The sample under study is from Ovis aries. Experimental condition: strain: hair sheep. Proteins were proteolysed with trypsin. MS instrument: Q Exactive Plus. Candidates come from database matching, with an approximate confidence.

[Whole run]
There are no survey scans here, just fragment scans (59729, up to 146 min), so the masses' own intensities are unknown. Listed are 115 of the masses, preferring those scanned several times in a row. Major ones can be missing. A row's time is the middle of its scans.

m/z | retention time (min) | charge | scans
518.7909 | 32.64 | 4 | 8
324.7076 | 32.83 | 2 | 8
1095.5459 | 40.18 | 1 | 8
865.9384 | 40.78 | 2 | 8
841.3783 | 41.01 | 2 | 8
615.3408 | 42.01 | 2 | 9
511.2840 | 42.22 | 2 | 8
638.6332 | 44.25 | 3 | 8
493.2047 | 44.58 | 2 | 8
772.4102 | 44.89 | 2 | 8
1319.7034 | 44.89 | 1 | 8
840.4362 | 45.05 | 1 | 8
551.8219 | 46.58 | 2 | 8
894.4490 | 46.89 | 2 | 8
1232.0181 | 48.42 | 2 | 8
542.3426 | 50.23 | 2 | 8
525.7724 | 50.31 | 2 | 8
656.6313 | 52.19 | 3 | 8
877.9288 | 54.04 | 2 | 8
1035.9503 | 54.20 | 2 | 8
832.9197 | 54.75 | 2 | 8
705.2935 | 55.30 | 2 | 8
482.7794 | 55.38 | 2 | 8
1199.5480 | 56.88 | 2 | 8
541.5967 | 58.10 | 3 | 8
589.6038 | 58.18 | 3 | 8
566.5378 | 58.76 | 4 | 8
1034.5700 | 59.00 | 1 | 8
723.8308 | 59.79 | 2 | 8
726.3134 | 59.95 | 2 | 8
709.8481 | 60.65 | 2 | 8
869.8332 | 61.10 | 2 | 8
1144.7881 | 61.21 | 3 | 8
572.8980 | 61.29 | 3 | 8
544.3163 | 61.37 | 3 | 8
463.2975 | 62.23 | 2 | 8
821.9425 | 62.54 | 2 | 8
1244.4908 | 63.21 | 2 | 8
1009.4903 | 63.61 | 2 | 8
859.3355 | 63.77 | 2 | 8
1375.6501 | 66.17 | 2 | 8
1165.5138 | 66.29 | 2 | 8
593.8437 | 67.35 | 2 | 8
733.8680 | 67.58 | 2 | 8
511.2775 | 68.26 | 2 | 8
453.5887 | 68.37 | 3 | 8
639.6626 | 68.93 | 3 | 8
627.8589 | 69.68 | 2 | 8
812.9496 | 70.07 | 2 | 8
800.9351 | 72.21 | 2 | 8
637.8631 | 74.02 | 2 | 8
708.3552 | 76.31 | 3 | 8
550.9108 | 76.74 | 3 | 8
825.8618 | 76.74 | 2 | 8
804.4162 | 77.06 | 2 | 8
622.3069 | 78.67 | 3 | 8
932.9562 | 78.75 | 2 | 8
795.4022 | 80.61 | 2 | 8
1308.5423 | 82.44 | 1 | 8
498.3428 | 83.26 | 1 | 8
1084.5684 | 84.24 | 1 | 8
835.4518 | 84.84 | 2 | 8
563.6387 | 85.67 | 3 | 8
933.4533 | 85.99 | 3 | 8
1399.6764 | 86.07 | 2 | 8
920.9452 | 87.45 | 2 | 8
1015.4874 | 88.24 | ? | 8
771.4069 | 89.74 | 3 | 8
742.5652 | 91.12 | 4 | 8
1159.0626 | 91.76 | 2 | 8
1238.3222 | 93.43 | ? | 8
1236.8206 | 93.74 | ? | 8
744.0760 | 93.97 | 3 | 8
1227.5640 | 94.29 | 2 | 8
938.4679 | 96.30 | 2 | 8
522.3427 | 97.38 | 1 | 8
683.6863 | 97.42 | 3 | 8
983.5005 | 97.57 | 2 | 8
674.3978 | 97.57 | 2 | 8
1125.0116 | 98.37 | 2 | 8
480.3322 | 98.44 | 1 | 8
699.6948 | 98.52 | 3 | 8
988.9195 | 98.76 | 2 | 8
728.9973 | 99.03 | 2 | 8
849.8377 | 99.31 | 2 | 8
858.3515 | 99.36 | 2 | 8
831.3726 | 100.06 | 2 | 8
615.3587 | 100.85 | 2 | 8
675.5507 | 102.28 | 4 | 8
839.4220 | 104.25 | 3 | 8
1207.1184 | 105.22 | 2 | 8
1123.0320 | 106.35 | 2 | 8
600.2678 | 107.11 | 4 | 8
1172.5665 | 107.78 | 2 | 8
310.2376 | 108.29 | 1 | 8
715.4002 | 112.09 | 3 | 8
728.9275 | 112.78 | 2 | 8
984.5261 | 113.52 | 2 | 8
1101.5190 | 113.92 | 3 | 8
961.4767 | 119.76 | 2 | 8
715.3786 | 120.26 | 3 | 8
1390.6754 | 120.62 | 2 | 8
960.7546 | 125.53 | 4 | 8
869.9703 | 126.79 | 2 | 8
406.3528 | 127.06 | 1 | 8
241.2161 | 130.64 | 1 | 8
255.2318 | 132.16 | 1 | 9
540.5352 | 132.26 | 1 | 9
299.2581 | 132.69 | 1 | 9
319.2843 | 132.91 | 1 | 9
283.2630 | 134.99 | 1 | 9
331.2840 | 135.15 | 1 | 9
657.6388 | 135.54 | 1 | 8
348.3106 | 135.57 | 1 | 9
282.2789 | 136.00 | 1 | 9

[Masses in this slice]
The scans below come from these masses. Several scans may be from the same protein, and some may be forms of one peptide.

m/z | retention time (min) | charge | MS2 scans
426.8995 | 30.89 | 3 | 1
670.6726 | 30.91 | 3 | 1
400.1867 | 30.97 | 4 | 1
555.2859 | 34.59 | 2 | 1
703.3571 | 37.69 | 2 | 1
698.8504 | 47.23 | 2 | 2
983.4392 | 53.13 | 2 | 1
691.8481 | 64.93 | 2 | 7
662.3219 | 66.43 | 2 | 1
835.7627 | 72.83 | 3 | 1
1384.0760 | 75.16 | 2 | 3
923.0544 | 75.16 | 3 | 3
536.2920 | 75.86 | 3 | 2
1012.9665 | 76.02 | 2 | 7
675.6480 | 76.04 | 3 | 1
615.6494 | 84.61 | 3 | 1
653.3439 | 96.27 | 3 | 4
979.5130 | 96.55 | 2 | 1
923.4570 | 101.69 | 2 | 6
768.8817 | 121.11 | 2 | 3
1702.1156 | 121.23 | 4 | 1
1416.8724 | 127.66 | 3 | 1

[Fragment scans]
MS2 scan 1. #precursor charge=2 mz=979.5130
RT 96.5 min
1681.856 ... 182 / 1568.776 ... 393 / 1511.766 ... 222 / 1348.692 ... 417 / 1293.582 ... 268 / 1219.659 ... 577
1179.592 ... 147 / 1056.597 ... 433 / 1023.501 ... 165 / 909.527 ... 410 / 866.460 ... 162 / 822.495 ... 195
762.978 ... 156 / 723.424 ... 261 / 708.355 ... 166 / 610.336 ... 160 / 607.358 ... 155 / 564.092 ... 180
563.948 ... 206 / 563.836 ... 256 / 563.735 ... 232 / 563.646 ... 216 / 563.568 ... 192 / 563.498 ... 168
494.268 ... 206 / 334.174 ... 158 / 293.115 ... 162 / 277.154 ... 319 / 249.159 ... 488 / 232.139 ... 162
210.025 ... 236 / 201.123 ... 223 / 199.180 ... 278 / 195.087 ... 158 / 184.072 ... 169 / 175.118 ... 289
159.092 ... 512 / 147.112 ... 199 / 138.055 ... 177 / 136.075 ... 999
First choice: LYLGYEYFSVIQHLGR
Probability correct: 99%
Marked peaks: 136.075 -> Imm-Y | 175.118 -> y1 | 232.139 -> y2 | 249.159 -> a2 | 277.154 -> b2 | 293.115 -> int. YE | 334.174 -> int. YLG | 610.336 -> y5 | 723.424 -> y6 | 822.495 -> y7 | 909.527 -> y8 | 1056.597 -> y9 | 1219.659 -> y10 | 1348.692 -> b11 | 1511.766 -> y12 | 1568.776 -> y13 | 1681.856 -> y14

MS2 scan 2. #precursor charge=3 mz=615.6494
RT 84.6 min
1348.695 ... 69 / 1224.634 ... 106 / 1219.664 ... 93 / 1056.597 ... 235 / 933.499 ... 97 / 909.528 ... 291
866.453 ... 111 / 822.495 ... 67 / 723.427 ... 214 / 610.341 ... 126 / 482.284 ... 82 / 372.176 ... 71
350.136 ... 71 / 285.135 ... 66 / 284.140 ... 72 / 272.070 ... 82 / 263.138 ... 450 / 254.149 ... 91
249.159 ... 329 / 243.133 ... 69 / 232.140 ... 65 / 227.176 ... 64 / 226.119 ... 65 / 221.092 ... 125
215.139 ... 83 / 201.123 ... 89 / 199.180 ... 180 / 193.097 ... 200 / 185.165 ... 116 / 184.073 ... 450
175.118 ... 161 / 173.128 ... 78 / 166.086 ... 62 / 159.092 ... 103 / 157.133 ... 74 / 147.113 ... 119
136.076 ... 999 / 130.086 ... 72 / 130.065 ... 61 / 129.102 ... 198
Against scan 1, the neutral mass is about 113.09 Da lighter. Shared peaks include scan 1's y1, y2, y5, y6, y7, y8, y9 and y10.
First choice: YLGYEYFSVIQHLGR
Probability correct: 98%
Marked peaks: 136.076 -> Imm-Y | 175.118 -> y1 | 193.097 -> int. GY-CO | 221.092 -> int. GY | 232.140 -> y2 | 249.159 -> a2 | 350.136 -> int. GYE | 482.284 -> y4 | 610.341 -> y5 | 723.427 -> y6 | 822.495 -> y7 | 909.528 -> y8 | 1056.597 -> y9 | 1219.664 -> y10 | 1348.695 -> y11

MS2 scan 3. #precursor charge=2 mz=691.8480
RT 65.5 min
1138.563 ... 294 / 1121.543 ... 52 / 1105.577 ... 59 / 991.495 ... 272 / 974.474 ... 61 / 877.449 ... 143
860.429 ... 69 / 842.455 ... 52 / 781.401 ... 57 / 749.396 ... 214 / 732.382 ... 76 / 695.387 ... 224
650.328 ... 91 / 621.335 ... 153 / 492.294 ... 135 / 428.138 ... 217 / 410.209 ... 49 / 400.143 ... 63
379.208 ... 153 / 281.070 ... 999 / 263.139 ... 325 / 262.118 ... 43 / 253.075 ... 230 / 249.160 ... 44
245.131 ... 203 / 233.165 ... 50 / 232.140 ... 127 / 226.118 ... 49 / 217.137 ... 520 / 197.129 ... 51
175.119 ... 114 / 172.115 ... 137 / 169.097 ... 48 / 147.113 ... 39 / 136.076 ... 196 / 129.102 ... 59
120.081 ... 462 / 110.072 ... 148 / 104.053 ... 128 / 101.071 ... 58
First choice: MLFNQQELFGR
Probability correct: 99%
Marked peaks: 101.071 -> Imm-Q | 104.053 -> Imm-M | 120.081 -> Imm-F | 175.119 -> y1 | 217.137 -> a2 | 232.140 -> y2 | 245.131 -> b2 | 262.118 -> int. FN | 379.208 -> y3 | 492.294 -> y4 | 621.335 -> y5 | 749.396 -> y6 | 860.429 -> y7-NH3 | 877.449 -> y7 | 974.474 -> y8-NH3 | 991.495 -> y8 | 1121.543 -> y9-NH3 | 1138.563 -> y9

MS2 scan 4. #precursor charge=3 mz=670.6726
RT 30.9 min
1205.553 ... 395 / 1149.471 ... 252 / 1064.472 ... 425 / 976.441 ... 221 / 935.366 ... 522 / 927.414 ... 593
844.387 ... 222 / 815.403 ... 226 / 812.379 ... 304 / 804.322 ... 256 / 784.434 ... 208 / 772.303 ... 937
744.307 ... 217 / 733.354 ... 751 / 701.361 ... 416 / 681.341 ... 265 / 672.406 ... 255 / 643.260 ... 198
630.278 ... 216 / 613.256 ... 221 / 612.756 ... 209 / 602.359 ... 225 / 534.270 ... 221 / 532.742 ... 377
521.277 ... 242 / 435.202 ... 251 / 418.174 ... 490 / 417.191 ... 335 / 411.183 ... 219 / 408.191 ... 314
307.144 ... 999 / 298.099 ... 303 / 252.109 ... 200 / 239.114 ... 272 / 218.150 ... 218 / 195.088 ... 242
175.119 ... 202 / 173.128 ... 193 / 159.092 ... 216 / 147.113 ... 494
First choice: HTTVLQNTDGKNPEAWAK
Probability correct: 90%
Marked peaks: 147.113 -> y1 | 159.092 -> Imm-W | 218.150 -> y2 | 239.114 -> b2 | 701.361 -> y6 | 815.403 -> y7

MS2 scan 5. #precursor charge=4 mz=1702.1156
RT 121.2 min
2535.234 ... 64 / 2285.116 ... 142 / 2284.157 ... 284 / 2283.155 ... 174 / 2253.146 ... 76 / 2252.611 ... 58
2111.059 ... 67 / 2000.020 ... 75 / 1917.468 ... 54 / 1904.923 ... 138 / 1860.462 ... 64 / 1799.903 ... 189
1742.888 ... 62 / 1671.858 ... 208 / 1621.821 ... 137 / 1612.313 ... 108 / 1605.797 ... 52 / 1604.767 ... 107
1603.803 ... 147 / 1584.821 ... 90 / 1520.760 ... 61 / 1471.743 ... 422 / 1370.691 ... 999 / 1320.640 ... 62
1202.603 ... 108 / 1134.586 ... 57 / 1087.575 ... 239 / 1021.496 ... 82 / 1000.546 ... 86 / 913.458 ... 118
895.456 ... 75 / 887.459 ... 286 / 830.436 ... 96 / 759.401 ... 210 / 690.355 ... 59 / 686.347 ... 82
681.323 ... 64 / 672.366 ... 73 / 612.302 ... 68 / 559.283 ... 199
First choice: no peptide assigned

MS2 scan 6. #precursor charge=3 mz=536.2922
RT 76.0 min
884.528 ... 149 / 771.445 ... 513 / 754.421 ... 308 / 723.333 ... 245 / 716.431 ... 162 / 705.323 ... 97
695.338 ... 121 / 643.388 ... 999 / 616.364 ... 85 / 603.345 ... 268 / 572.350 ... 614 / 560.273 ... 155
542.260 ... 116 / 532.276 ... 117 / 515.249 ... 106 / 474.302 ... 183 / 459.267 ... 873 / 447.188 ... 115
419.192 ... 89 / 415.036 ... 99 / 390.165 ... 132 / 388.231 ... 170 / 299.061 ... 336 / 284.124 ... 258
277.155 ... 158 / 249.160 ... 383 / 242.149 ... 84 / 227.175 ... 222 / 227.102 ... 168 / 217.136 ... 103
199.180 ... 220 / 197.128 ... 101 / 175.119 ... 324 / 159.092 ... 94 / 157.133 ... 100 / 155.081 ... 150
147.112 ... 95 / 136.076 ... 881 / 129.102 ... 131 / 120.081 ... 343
First choice: YLGPEYLQAIANVR
Probability correct: 99%
Marked peaks: 136.076 -> Imm-Y | 155.081 -> int. GP | 175.119 -> y1 | 227.102 -> int. PE | 242.149 -> int. LQ | 249.160 -> a2 | 277.155 -> b2 | 284.124 -> int. GPE | 388.231 -> y3 | 390.165 -> int. PEY | 447.188 -> int. GPEY | 459.267 -> y4 | 532.276 -> a5 | 542.260 -> b5-H2O | 560.273 -> b5 | 572.350 -> y5 | 643.388 -> y6 | 695.338 -> a6 | 705.323 -> b6-H2O | 723.333 -> b6 | 754.421 -> y7-NH3 | 771.445 -> y7 | 884.528 -> y8

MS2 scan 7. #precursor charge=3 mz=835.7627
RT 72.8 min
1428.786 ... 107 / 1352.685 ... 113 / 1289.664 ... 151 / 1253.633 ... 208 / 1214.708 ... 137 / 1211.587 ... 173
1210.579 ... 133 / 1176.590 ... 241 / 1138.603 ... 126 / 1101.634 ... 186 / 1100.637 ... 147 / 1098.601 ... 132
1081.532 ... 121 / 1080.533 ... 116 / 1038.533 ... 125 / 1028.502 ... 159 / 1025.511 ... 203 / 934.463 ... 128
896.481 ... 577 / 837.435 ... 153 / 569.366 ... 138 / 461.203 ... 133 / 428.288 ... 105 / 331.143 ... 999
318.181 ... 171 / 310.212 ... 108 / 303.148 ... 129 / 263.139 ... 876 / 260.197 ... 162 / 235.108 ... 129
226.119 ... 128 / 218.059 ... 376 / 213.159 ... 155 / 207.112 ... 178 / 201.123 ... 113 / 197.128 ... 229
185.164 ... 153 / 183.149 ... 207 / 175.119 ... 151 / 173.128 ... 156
First choice: C[+57.0215]GLVPVLAENYLSQDGKEQLGSK
Probability correct: 60%
Marked peaks: 218.059 -> b2 | 303.148 -> a3 | 310.212 -> int. LVP | 331.143 -> b3 | 1038.533 -> y19 2+ | 1176.590 -> y11 | 1289.664 -> y12

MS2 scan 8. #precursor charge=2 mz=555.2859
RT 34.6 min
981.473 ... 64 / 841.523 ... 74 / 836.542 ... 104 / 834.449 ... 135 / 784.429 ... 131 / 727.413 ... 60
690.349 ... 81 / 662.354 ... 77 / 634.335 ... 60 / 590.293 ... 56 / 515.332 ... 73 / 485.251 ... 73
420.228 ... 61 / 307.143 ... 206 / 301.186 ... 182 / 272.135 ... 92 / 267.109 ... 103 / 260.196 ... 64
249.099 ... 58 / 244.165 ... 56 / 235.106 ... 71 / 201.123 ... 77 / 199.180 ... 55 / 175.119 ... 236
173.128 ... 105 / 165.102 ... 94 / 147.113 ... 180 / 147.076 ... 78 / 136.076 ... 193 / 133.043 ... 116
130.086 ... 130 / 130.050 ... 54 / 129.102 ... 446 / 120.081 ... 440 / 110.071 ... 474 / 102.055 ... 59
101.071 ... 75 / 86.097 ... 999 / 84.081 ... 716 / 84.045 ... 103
First choice: KGDFELLC[+57.0215]K
Probability correct: 99%
Marked peaks: 84.045 -> Imm-E-H2O | 84.081 -> Imm-K-NH3 | 86.097 -> Imm-L/I | 102.055 -> Imm-E | 120.081 -> Imm-F | 129.102 -> y1-H2O | 130.086 -> y1-NH3 | 133.043 -> Imm-C(cam) | 147.113 -> y1 | 307.143 -> y2 | 420.228 -> y3 | 662.354 -> y5 | 690.349 -> b6 | 981.473 -> y8

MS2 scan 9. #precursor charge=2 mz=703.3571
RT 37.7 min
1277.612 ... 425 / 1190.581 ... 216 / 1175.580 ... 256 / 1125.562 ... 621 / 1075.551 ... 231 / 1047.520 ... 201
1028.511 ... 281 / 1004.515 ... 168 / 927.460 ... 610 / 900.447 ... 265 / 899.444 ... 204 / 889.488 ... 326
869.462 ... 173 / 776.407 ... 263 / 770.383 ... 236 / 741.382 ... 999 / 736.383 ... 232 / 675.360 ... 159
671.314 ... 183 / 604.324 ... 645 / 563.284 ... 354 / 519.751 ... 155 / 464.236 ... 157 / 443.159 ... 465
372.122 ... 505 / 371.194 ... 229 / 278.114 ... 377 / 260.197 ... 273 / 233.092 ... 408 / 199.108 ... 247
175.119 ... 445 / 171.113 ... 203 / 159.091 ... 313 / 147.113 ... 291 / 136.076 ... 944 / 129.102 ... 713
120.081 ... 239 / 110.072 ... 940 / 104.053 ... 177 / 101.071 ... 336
First choice: KSDADLTWNSLR
Probability correct: 99%
Marked peaks: 159.091 -> Imm-W | 175.119 -> y1 | 199.108 -> b2-NH3 | 675.360 -> y5 | 776.407 -> y6 | 889.488 -> y7 | 1004.515 -> y8 | 1075.551 -> y9 | 1190.581 -> y10 | 1277.612 -> y11
Likely interfering peptide: YNPTWHC[+57.0215]IVGR, 2+, precursor 701.84. Ions: 278.114 -> b2 | 604.324 -> y5 | 741.382 -> y6 | 927.460 -> y7 | 1028.511 -> y8 | 1125.562 -> y9

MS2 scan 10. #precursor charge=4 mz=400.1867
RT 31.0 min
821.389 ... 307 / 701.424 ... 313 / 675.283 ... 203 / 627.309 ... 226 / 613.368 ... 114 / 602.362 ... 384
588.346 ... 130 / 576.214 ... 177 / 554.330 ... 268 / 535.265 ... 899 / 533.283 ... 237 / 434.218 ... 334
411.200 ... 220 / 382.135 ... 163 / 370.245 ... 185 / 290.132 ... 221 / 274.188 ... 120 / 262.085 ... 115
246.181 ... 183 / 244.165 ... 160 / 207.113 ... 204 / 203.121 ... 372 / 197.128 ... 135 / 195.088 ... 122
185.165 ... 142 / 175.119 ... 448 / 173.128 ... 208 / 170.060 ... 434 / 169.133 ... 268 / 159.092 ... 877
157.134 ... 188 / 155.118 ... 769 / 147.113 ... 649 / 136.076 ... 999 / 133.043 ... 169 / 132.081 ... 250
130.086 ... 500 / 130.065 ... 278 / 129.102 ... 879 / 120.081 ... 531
First choice: VMWC[+57.0215]TVGHDEHVK
Probability correct: 90%
Marked peaks: 129.102 -> y1-H2O | 130.086 -> y1-NH3 | 133.043 -> Imm-C(cam) | 147.113 -> y1 | 159.092 -> Imm-W | 203.121 -> a2 | 246.181 -> y2 | 382.135 -> int. HDE | 411.200 -> y7 2+ | 627.309 -> y5 | 821.389 -> y7

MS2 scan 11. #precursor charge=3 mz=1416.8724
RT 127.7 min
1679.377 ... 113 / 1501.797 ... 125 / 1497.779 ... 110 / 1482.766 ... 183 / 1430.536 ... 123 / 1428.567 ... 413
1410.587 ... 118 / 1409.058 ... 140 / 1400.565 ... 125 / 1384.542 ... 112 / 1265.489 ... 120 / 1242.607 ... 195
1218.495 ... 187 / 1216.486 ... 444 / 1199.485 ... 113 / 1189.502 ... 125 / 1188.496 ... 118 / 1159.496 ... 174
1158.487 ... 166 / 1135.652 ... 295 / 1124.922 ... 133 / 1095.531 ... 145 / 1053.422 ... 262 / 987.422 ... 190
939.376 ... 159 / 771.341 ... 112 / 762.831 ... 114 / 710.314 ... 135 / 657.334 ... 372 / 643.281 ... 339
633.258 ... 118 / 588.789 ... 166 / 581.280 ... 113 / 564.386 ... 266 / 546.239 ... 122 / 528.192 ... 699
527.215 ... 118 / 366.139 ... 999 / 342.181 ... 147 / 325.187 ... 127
First choice: none found

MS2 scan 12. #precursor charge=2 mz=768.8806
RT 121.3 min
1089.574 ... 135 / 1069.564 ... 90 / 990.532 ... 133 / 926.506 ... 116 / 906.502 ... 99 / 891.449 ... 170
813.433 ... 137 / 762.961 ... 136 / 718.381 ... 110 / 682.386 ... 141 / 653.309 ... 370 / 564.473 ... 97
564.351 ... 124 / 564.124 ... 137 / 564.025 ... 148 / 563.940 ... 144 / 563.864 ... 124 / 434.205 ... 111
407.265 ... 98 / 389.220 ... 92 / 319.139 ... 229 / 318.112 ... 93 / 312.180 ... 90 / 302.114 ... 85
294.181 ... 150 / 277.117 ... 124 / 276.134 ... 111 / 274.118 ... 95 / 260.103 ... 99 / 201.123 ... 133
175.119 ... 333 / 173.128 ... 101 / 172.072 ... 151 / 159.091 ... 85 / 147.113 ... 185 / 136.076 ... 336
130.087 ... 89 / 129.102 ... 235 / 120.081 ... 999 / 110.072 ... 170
First choice: NGFEYLMFQLFK
Probability correct: 99%
Marked peaks: 120.081 -> Imm-F | 129.102 -> y1-H2O | 130.087 -> y1-NH3 | 136.076 -> Imm-Y | 147.113 -> y1 | 172.072 -> b2 | 276.134 -> int. FQ | 277.117 -> int. FE | 294.181 -> y2 | 302.114 -> b3-NH3 | 319.139 -> b3 | 389.220 -> int. FQL | 407.265 -> y3 | 682.386 -> y5 | 813.433 -> y6 | 926.506 -> y7 | 1089.574 -> y8

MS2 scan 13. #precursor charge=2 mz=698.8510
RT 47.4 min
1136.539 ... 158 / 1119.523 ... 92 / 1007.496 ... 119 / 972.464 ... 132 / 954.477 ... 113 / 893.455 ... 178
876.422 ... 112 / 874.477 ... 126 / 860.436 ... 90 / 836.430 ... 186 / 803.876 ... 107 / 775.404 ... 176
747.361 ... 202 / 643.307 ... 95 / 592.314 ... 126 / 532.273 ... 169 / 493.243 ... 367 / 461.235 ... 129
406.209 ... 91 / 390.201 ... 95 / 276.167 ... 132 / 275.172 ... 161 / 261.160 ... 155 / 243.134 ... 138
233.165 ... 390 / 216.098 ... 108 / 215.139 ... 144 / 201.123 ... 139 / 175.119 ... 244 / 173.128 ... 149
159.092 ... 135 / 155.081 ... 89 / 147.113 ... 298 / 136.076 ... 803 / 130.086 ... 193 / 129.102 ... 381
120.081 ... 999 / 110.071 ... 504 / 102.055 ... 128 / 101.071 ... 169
First choice: IFENGPFVSC[+57.0215]VK
Probability correct: 99%
Marked peaks: 102.055 -> Imm-E | 120.081 -> Imm-F | 129.102 -> y1-H2O | 130.086 -> y1-NH3 | 147.113 -> y1 | 155.081 -> int. GP | 233.165 -> a2 | 261.160 -> b2 | 390.201 -> b3 | 406.209 -> y3 | 493.243 -> y4 | 592.314 -> y5 | 836.430 -> y7 | 876.422 -> y8-NH3 | 893.455 -> y8 | 1007.496 -> y9 | 1119.523 -> y10-NH3 | 1136.539 -> y10

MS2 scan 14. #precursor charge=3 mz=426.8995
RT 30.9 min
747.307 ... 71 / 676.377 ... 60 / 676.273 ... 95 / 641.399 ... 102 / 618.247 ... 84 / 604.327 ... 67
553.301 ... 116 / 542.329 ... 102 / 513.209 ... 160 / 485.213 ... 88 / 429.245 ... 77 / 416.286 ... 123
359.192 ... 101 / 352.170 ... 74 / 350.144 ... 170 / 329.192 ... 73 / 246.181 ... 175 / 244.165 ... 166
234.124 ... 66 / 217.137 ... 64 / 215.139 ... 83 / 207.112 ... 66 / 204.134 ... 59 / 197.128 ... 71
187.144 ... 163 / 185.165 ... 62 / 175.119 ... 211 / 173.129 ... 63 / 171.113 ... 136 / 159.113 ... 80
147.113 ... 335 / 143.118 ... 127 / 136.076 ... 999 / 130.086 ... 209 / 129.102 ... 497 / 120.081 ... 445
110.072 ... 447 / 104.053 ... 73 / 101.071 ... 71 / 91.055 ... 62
First choice: QTHYYAVAVVK
Probability correct: 90%
Marked peaks: 101.071 -> a1 | 110.072 -> Imm-H | 129.102 -> y1-H2O | 130.086 -> y1-NH3 | 136.076 -> Imm-Y | 143.118 -> int. AV-CO | 147.113 -> y1 | 171.113 -> int. AV | 173.129 -> y3 2+ | 246.181 -> y2 | 350.144 -> b3-NH3 | 416.286 -> y4 | 513.209 -> b4-NH3 | 676.273 -> b5-NH3 | 747.307 -> b6-NH3

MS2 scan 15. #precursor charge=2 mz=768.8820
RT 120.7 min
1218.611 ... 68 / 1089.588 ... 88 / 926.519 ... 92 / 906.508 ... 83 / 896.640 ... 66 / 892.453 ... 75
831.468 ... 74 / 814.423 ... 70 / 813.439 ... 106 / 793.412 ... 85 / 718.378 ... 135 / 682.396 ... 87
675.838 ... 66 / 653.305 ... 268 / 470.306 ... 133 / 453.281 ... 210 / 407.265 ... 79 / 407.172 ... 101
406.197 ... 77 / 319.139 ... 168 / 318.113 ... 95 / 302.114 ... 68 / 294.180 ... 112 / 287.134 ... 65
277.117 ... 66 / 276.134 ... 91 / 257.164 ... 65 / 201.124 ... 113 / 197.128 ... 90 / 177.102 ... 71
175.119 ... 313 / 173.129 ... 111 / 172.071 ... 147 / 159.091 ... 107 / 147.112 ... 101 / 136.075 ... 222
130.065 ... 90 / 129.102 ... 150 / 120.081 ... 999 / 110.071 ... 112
Same precursor as scan 12. Shared peaks include scan 12's b3, y1, y2, y3, y5, y6, y7 and y8.
First choice: NGFEYLMFQLFK
Probability correct: 99%
Marked peaks: 120.081 -> Imm-F | 129.102 -> y1-H2O | 136.075 -> Imm-Y | 147.112 -> y1 | 172.071 -> b2 | 276.134 -> int. FQ | 277.117 -> int. FE | 294.180 -> y2 | 302.114 -> b3-NH3 | 319.139 -> b3 | 406.197 -> int. EYL | 407.172 -> int. MFQ | 407.265 -> y3 | 682.396 -> y5 | 813.439 -> y6 | 926.519 -> y7 | 1089.588 -> y8 | 1218.611 -> y9

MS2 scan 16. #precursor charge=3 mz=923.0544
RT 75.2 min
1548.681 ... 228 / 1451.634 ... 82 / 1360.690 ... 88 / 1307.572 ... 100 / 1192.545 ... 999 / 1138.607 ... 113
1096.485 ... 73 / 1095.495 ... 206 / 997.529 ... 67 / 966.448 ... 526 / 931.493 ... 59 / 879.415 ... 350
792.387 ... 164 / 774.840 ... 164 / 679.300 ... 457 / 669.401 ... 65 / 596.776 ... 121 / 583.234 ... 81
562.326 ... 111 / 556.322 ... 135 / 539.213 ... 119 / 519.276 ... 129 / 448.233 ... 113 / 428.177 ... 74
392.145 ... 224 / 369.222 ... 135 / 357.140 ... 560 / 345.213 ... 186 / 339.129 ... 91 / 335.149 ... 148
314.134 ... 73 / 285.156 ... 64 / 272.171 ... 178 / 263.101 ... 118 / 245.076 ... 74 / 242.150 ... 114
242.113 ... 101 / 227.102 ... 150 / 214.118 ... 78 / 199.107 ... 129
First choice: FDEFFSQSC[+57.0215]APGSDPESSLC[+57.0215]ALC[+57.0215]R
Probability correct: 99%
Marked peaks: 199.107 -> int. PE-CO | 227.102 -> int. PE | 242.113 -> int. PGS | 245.076 -> int. DE | 263.101 -> b2 | 314.134 -> int. PES | 335.149 -> y2 | 357.140 -> int. PGSD | 392.145 -> b3 | 448.233 -> y3 | 539.213 -> b4 | 583.234 -> int. PGSDPE | 596.776 -> y10 2+ | 679.300 -> y5 | 774.840 -> y14 2+ | 792.387 -> y6 | 879.415 -> y7 | 966.448 -> y8 | 1095.495 -> y9 | 1192.545 -> y10 | 1307.572 -> y11 | 1451.634 -> y13 | 1548.681 -> y14

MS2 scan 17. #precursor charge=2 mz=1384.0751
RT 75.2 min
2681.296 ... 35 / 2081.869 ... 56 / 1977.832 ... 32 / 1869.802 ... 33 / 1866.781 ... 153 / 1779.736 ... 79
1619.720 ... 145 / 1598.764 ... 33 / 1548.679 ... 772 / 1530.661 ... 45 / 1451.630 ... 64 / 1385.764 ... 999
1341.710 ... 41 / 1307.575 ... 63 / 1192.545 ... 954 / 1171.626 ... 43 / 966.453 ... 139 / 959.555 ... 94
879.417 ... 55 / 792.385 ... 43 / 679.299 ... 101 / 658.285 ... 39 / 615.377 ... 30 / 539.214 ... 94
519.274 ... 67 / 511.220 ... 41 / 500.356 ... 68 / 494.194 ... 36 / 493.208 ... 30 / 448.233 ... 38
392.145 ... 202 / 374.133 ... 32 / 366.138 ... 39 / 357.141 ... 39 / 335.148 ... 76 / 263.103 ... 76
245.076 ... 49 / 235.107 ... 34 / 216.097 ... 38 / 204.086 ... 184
The same neutral mass as scan 16, at another charge and at about the same time. The peaks in common include that scan's y5, y6, y7, y8, y10, y11, y13 and y14.
First choice: FDEFFSQSC[+57.0215]APGSDPESSLC[+57.0215]ALC[+57.0215]R
Probability correct: 99%
Marked peaks: 216.097 -> int. SQ | 235.107 -> a2 | 245.076 -> int. DE | 263.103 -> b2 | 335.148 -> y2 | 357.141 -> int. PGSD | 374.133 -> b3-H2O | 392.145 -> b3 | 448.233 -> y3 | 511.220 -> a4 | 519.274 -> y4 | 539.214 -> b4 | 679.299 -> y5 | 792.385 -> y6 | 879.417 -> y7 | 966.453 -> y8 | 1192.545 -> y10 | 1307.575 -> y11 | 1451.630 -> y13 | 1530.661 -> y14-H2O | 1548.679 -> y14 | 1619.720 -> y15 | 1779.736 -> y16 | 1866.781 -> y17 | 1977.832 -> y18-NH3 | 2081.869 -> y19

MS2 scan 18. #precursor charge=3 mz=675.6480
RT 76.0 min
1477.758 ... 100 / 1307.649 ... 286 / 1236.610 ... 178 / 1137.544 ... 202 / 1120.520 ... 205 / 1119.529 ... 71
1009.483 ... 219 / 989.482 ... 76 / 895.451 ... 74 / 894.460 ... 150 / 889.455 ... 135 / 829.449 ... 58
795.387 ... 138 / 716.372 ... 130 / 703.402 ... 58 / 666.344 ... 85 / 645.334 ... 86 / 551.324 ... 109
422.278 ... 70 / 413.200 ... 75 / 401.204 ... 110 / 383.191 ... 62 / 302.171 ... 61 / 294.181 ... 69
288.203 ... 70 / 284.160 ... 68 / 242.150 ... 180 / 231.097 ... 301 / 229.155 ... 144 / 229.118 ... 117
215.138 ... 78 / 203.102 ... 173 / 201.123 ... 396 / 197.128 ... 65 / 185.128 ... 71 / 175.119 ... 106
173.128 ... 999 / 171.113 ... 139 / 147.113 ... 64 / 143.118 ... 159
First choice: DLLFSDDTEC[+57.0215]LANLQDR
Probability correct: 90%
Marked peaks: 175.119 -> y1 | 201.123 -> a2 | 229.118 -> b2 | 645.334 -> y5 | 716.372 -> y6 | 829.449 -> y7 | 989.482 -> y8
Likely interfering peptide: SITEIGIAVQDVEDEKFK, 3+, precursor 674.35. Ions: 147.113 -> y1 | 294.181 -> y2 | 302.171 -> b3 | 422.278 -> y3 | 666.344 -> y5 | 795.387 -> y6 | 894.460 -> y7 | 1009.483 -> y8 | 1137.544 -> y9 | 1236.610 -> y10 | 1307.649 -> y11 | 1477.758 -> y13

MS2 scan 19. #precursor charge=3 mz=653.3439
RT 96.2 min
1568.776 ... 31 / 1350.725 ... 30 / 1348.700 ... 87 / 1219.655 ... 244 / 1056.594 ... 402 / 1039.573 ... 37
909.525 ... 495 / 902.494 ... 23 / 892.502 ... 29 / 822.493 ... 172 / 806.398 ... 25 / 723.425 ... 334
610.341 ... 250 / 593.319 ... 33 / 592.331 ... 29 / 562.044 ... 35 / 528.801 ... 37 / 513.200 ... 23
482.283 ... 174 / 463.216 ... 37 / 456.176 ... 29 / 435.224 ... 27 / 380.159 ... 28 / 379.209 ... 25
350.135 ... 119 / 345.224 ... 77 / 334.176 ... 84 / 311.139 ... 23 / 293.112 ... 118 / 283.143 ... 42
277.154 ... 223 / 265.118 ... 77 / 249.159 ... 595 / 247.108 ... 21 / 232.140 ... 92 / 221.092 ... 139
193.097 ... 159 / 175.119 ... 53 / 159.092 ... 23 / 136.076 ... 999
Same neutral mass as scan 1, in a different charge state and at about the same time. The peaks in common include scan 1's y2, y5, y6, y7, y8, y9, y10 and y13.
First choice: LYLGYEYFSVIQHLGR
Probability correct: 99%
Marked peaks: 136.076 -> Imm-Y | 175.119 -> y1 | 193.097 -> int. GY-CO | 221.092 -> int. GY | 232.140 -> y2 | 249.159 -> a2 | 265.118 -> int. YE-CO | 277.154 -> b2 | 283.143 -> int. YF-CO | 293.112 -> int. YE | 311.139 -> int. YF | 334.176 -> int. YLG | 345.224 -> y3 | 350.135 -> int. GYE | 379.209 -> int. IQH | 456.176 -> int. YEY | 463.216 -> int. LGYE | 482.283 -> y4 | 513.200 -> int. GYEY | 528.801 -> y9 2+ | 593.319 -> y5-NH3 | 610.341 -> y5 | 723.425 -> y6 | 822.493 -> y7 | 892.502 -> y8-NH3 | 909.525 -> y8 | 1039.573 -> y9-NH3 | 1056.594 -> y9 | 1219.655 -> y10 | 1568.776 -> y13

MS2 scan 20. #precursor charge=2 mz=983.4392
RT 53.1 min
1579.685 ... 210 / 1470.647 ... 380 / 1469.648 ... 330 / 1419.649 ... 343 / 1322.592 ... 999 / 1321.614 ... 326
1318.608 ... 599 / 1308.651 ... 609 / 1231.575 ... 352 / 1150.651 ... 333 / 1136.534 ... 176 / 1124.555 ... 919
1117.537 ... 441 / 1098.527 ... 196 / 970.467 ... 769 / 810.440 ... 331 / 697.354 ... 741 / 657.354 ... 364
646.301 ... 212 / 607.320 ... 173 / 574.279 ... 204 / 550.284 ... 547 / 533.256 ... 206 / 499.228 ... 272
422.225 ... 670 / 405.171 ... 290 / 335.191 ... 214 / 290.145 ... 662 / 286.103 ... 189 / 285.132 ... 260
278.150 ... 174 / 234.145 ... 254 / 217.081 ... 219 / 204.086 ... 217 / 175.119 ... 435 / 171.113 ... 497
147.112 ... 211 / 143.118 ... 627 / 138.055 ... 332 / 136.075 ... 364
First choice: AVTDC[+57.0215]TSNFC[+57.0215]LFQSTSK
Probability correct: 99%
Marked peaks: 143.118 -> a2 | 147.112 -> y1 | 171.113 -> b2 | 217.081 -> int. TD | 234.145 -> y2 | 335.191 -> y3 | 422.225 -> y4 | 533.256 -> y5-NH3 | 550.284 -> y5 | 697.354 -> y6 | 810.440 -> y7 | 970.467 -> y8 | 1117.537 -> y9 | 1231.575 -> y10 | 1318.608 -> y11 | 1419.649 -> y12 | 1579.685 -> y13

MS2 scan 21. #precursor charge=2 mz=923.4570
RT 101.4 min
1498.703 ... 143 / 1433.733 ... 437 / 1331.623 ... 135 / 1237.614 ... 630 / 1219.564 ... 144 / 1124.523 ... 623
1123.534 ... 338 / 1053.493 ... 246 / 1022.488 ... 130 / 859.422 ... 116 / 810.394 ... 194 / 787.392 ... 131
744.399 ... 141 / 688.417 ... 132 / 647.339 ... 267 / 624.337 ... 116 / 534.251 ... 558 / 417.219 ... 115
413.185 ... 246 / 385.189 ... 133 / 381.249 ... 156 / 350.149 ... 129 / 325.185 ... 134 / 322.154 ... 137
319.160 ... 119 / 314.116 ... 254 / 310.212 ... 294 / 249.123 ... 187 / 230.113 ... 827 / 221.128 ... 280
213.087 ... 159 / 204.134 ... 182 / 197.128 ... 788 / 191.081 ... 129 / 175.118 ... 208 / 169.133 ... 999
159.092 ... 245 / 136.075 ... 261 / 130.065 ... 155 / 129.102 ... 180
First choice: C[+39.9949]GLVPVLAENYLSQDGK
Probability correct: 70%
Marked peaks: 129.102 -> y1-H2O | 136.075 -> Imm-Y | 204.134 -> y2 | 310.212 -> int. LVP | 314.116 -> b3 | 319.160 -> y3 | 381.249 -> int. PVLA | 385.189 -> a4 | 413.185 -> b4 | 534.251 -> y5 | 624.337 -> int. PVLAEN | 647.339 -> y6 | 810.394 -> y7 | 1053.493 -> y9 | 1124.523 -> y10 | 1237.614 -> y11 | 1433.733 -> y13

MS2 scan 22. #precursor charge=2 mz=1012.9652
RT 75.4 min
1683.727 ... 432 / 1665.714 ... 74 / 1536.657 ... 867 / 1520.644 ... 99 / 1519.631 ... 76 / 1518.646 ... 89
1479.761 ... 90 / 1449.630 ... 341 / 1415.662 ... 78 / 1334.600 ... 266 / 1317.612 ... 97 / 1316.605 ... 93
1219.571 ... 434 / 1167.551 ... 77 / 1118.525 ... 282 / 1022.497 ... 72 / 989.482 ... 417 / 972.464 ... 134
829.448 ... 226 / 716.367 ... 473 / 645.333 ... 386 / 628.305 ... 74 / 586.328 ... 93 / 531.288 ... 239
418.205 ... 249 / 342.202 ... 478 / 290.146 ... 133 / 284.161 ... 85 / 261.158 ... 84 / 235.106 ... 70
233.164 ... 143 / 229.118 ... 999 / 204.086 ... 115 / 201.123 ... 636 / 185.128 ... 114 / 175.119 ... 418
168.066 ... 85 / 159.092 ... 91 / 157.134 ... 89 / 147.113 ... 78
Same neutral mass as scan 18, at another charge. Shared peaks include scan 18's b2, y1, y5, y6, y7 and y8.
First choice: DLLFSDDTEC[+57.0215]LANLQDR
Probability correct: 99%
Marked peaks: 157.134 -> int. LA-CO | 175.119 -> y1 | 185.128 -> int. LA | 201.123 -> a2 | 229.118 -> b2 | 233.164 -> int. LF-CO | 235.106 -> int. FS | 261.158 -> int. LF | 290.146 -> y2 | 342.202 -> b3 | 418.205 -> y3 | 531.288 -> y4 | 628.305 -> y5-NH3 | 645.333 -> y5 | 716.367 -> y6 | 829.448 -> y7 | 972.464 -> y8-NH3 | 989.482 -> y8 | 1118.525 -> y9 | 1219.571 -> y10 | 1334.600 -> y11 | 1449.630 -> y12 | 1518.646 -> y13-H2O | 1519.631 -> y13-NH3 | 1520.644 -> y13-NH3 13C | 1536.657 -> y13 | 1665.714 -> y14-H2O | 1683.727 -> y14

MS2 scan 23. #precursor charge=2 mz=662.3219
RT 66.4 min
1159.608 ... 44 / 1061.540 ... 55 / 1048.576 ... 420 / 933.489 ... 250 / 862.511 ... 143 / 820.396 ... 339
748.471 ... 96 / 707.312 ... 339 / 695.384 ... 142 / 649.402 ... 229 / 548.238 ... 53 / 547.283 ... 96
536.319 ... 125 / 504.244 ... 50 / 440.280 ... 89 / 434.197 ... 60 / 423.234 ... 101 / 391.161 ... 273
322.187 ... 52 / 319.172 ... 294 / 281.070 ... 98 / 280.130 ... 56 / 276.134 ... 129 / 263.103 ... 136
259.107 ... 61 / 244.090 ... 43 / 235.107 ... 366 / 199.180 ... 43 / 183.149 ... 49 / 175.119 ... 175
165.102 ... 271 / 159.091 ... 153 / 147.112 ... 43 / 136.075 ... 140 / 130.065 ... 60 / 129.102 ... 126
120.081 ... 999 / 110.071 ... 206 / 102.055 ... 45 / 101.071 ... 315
First choice: DFQLLC[+57.0215]LDGSR
Probability correct: 99%
Marked peaks: 101.071 -> Imm-Q | 120.081 -> Imm-F | 175.119 -> y1 | 235.107 -> a2 | 263.103 -> b2 | 319.172 -> y3 | 391.161 -> b3 | 434.197 -> y4 | 504.244 -> b4 | 547.283 -> y5 | 707.312 -> y6 | 820.396 -> y7 | 933.489 -> y8 | 1061.540 -> y9
Likely interfering peptide: FQDANVLLTFR, 2+, precursor 662.36. Ions: 276.134 -> b2 | 322.187 -> y2 | 423.234 -> y3 | 536.319 -> y4 | 649.402 -> y5 | 748.471 -> y6 | 862.511 -> y7 | 1048.576 -> y9

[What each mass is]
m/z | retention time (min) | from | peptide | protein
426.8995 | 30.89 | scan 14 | QTHYYAVAVVK | Signal recognition particle receptor subunit beta (A0A836AQP3)
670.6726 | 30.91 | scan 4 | HTTVLQNTDGKNPEAWAK | Signal recognition particle receptor subunit beta (A0A836AQP3)
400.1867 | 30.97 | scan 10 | VMWC[+57.0215]TVGHDEHVK | Signal recognition particle receptor subunit beta (A0A836AQP3)
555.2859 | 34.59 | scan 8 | KGDFELLC[+57.0215]K | Signal recognition particle receptor subunit beta (A0A836AQP3)
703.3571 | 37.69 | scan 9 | KSDADLTWNSLR | Signal recognition particle receptor subunit beta (A0A836AQP3)
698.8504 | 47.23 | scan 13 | IFENGPFVSC[+57.0215]VK | Signal recognition particle receptor subunit beta (A0A836AQP3)
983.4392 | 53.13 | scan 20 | AVTDC[+57.0215]TSNFC[+57.0215]LFQSTSK | Signal recognition particle receptor subunit beta (A0A836AQP3)
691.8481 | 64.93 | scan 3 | MLFNQQELFGR | Signal recognition particle receptor subunit beta (A0A836AQP3)
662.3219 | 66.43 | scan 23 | DFQLLC[+57.0215]LDGSR | Signal recognition particle receptor subunit beta (A0A836AQP3)
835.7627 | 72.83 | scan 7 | C[+57.0215]GLVPVLAENYLSQDGKEQLGSK (uncertain) | Signal recognition particle receptor subunit beta (A0A836AQP3), if the peptide is right
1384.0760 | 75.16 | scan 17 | FDEFFSQSC[+57.0215]APGSDPESSLC[+57.0215]ALC[+57.0215]R | Signal recognition particle receptor subunit beta (A0A836AQP3)
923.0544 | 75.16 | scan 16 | FDEFFSQSC[+57.0215]APGSDPESSLC[+57.0215]ALC[+57.0215]R | Signal recognition particle receptor subunit beta (A0A836AQP3)
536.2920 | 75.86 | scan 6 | YLGPEYLQAIANVR | Signal recognition particle receptor subunit beta (A0A836AQP3)
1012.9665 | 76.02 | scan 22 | DLLFSDDTEC[+57.0215]LANLQDR | Signal recognition particle receptor subunit beta (A0A836AQP3)
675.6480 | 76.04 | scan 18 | DLLFSDDTEC[+57.0215]LANLQDR | Signal recognition particle receptor subunit beta (A0A836AQP3)
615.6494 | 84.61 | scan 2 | YLGYEYFSVIQHLGR | Signal recognition particle receptor subunit beta (A0A836AQP3)
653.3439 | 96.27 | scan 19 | LYLGYEYFSVIQHLGR | Signal recognition particle receptor subunit beta (A0A836AQP3)
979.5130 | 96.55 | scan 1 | LYLGYEYFSVIQHLGR | Signal recognition particle receptor subunit beta (A0A836AQP3)
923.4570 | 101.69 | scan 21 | C[+39.9949]GLVPVLAENYLSQDGK (uncertain) | Signal recognition particle receptor subunit beta (A0A836AQP3), if the peptide is right
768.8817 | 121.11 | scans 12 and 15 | NGFEYLMFQLFK | Signal recognition particle receptor subunit beta (A0A836AQP3)
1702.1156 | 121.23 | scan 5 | no label | -
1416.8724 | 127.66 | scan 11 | no label | -

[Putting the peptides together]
- Scans 1, 2, 3, 4, 6, 8, 9, 10, 12, 13, 14, 15, 16, 17, 18, 19, 20, 22 and 23: 15 peptides of Signal recognition particle receptor subunit beta (JEQ12_001804, A0A836AQP3). These scans cover residues 332-347, 358-370, 457-468, 499-522, 560-577, 583-593, 625-647, 652-668, 674-687, 726-737, 788-798, 1260-1268 and 1315-1331 of its 1662 residues. Scans 7 and 21 may belong here too.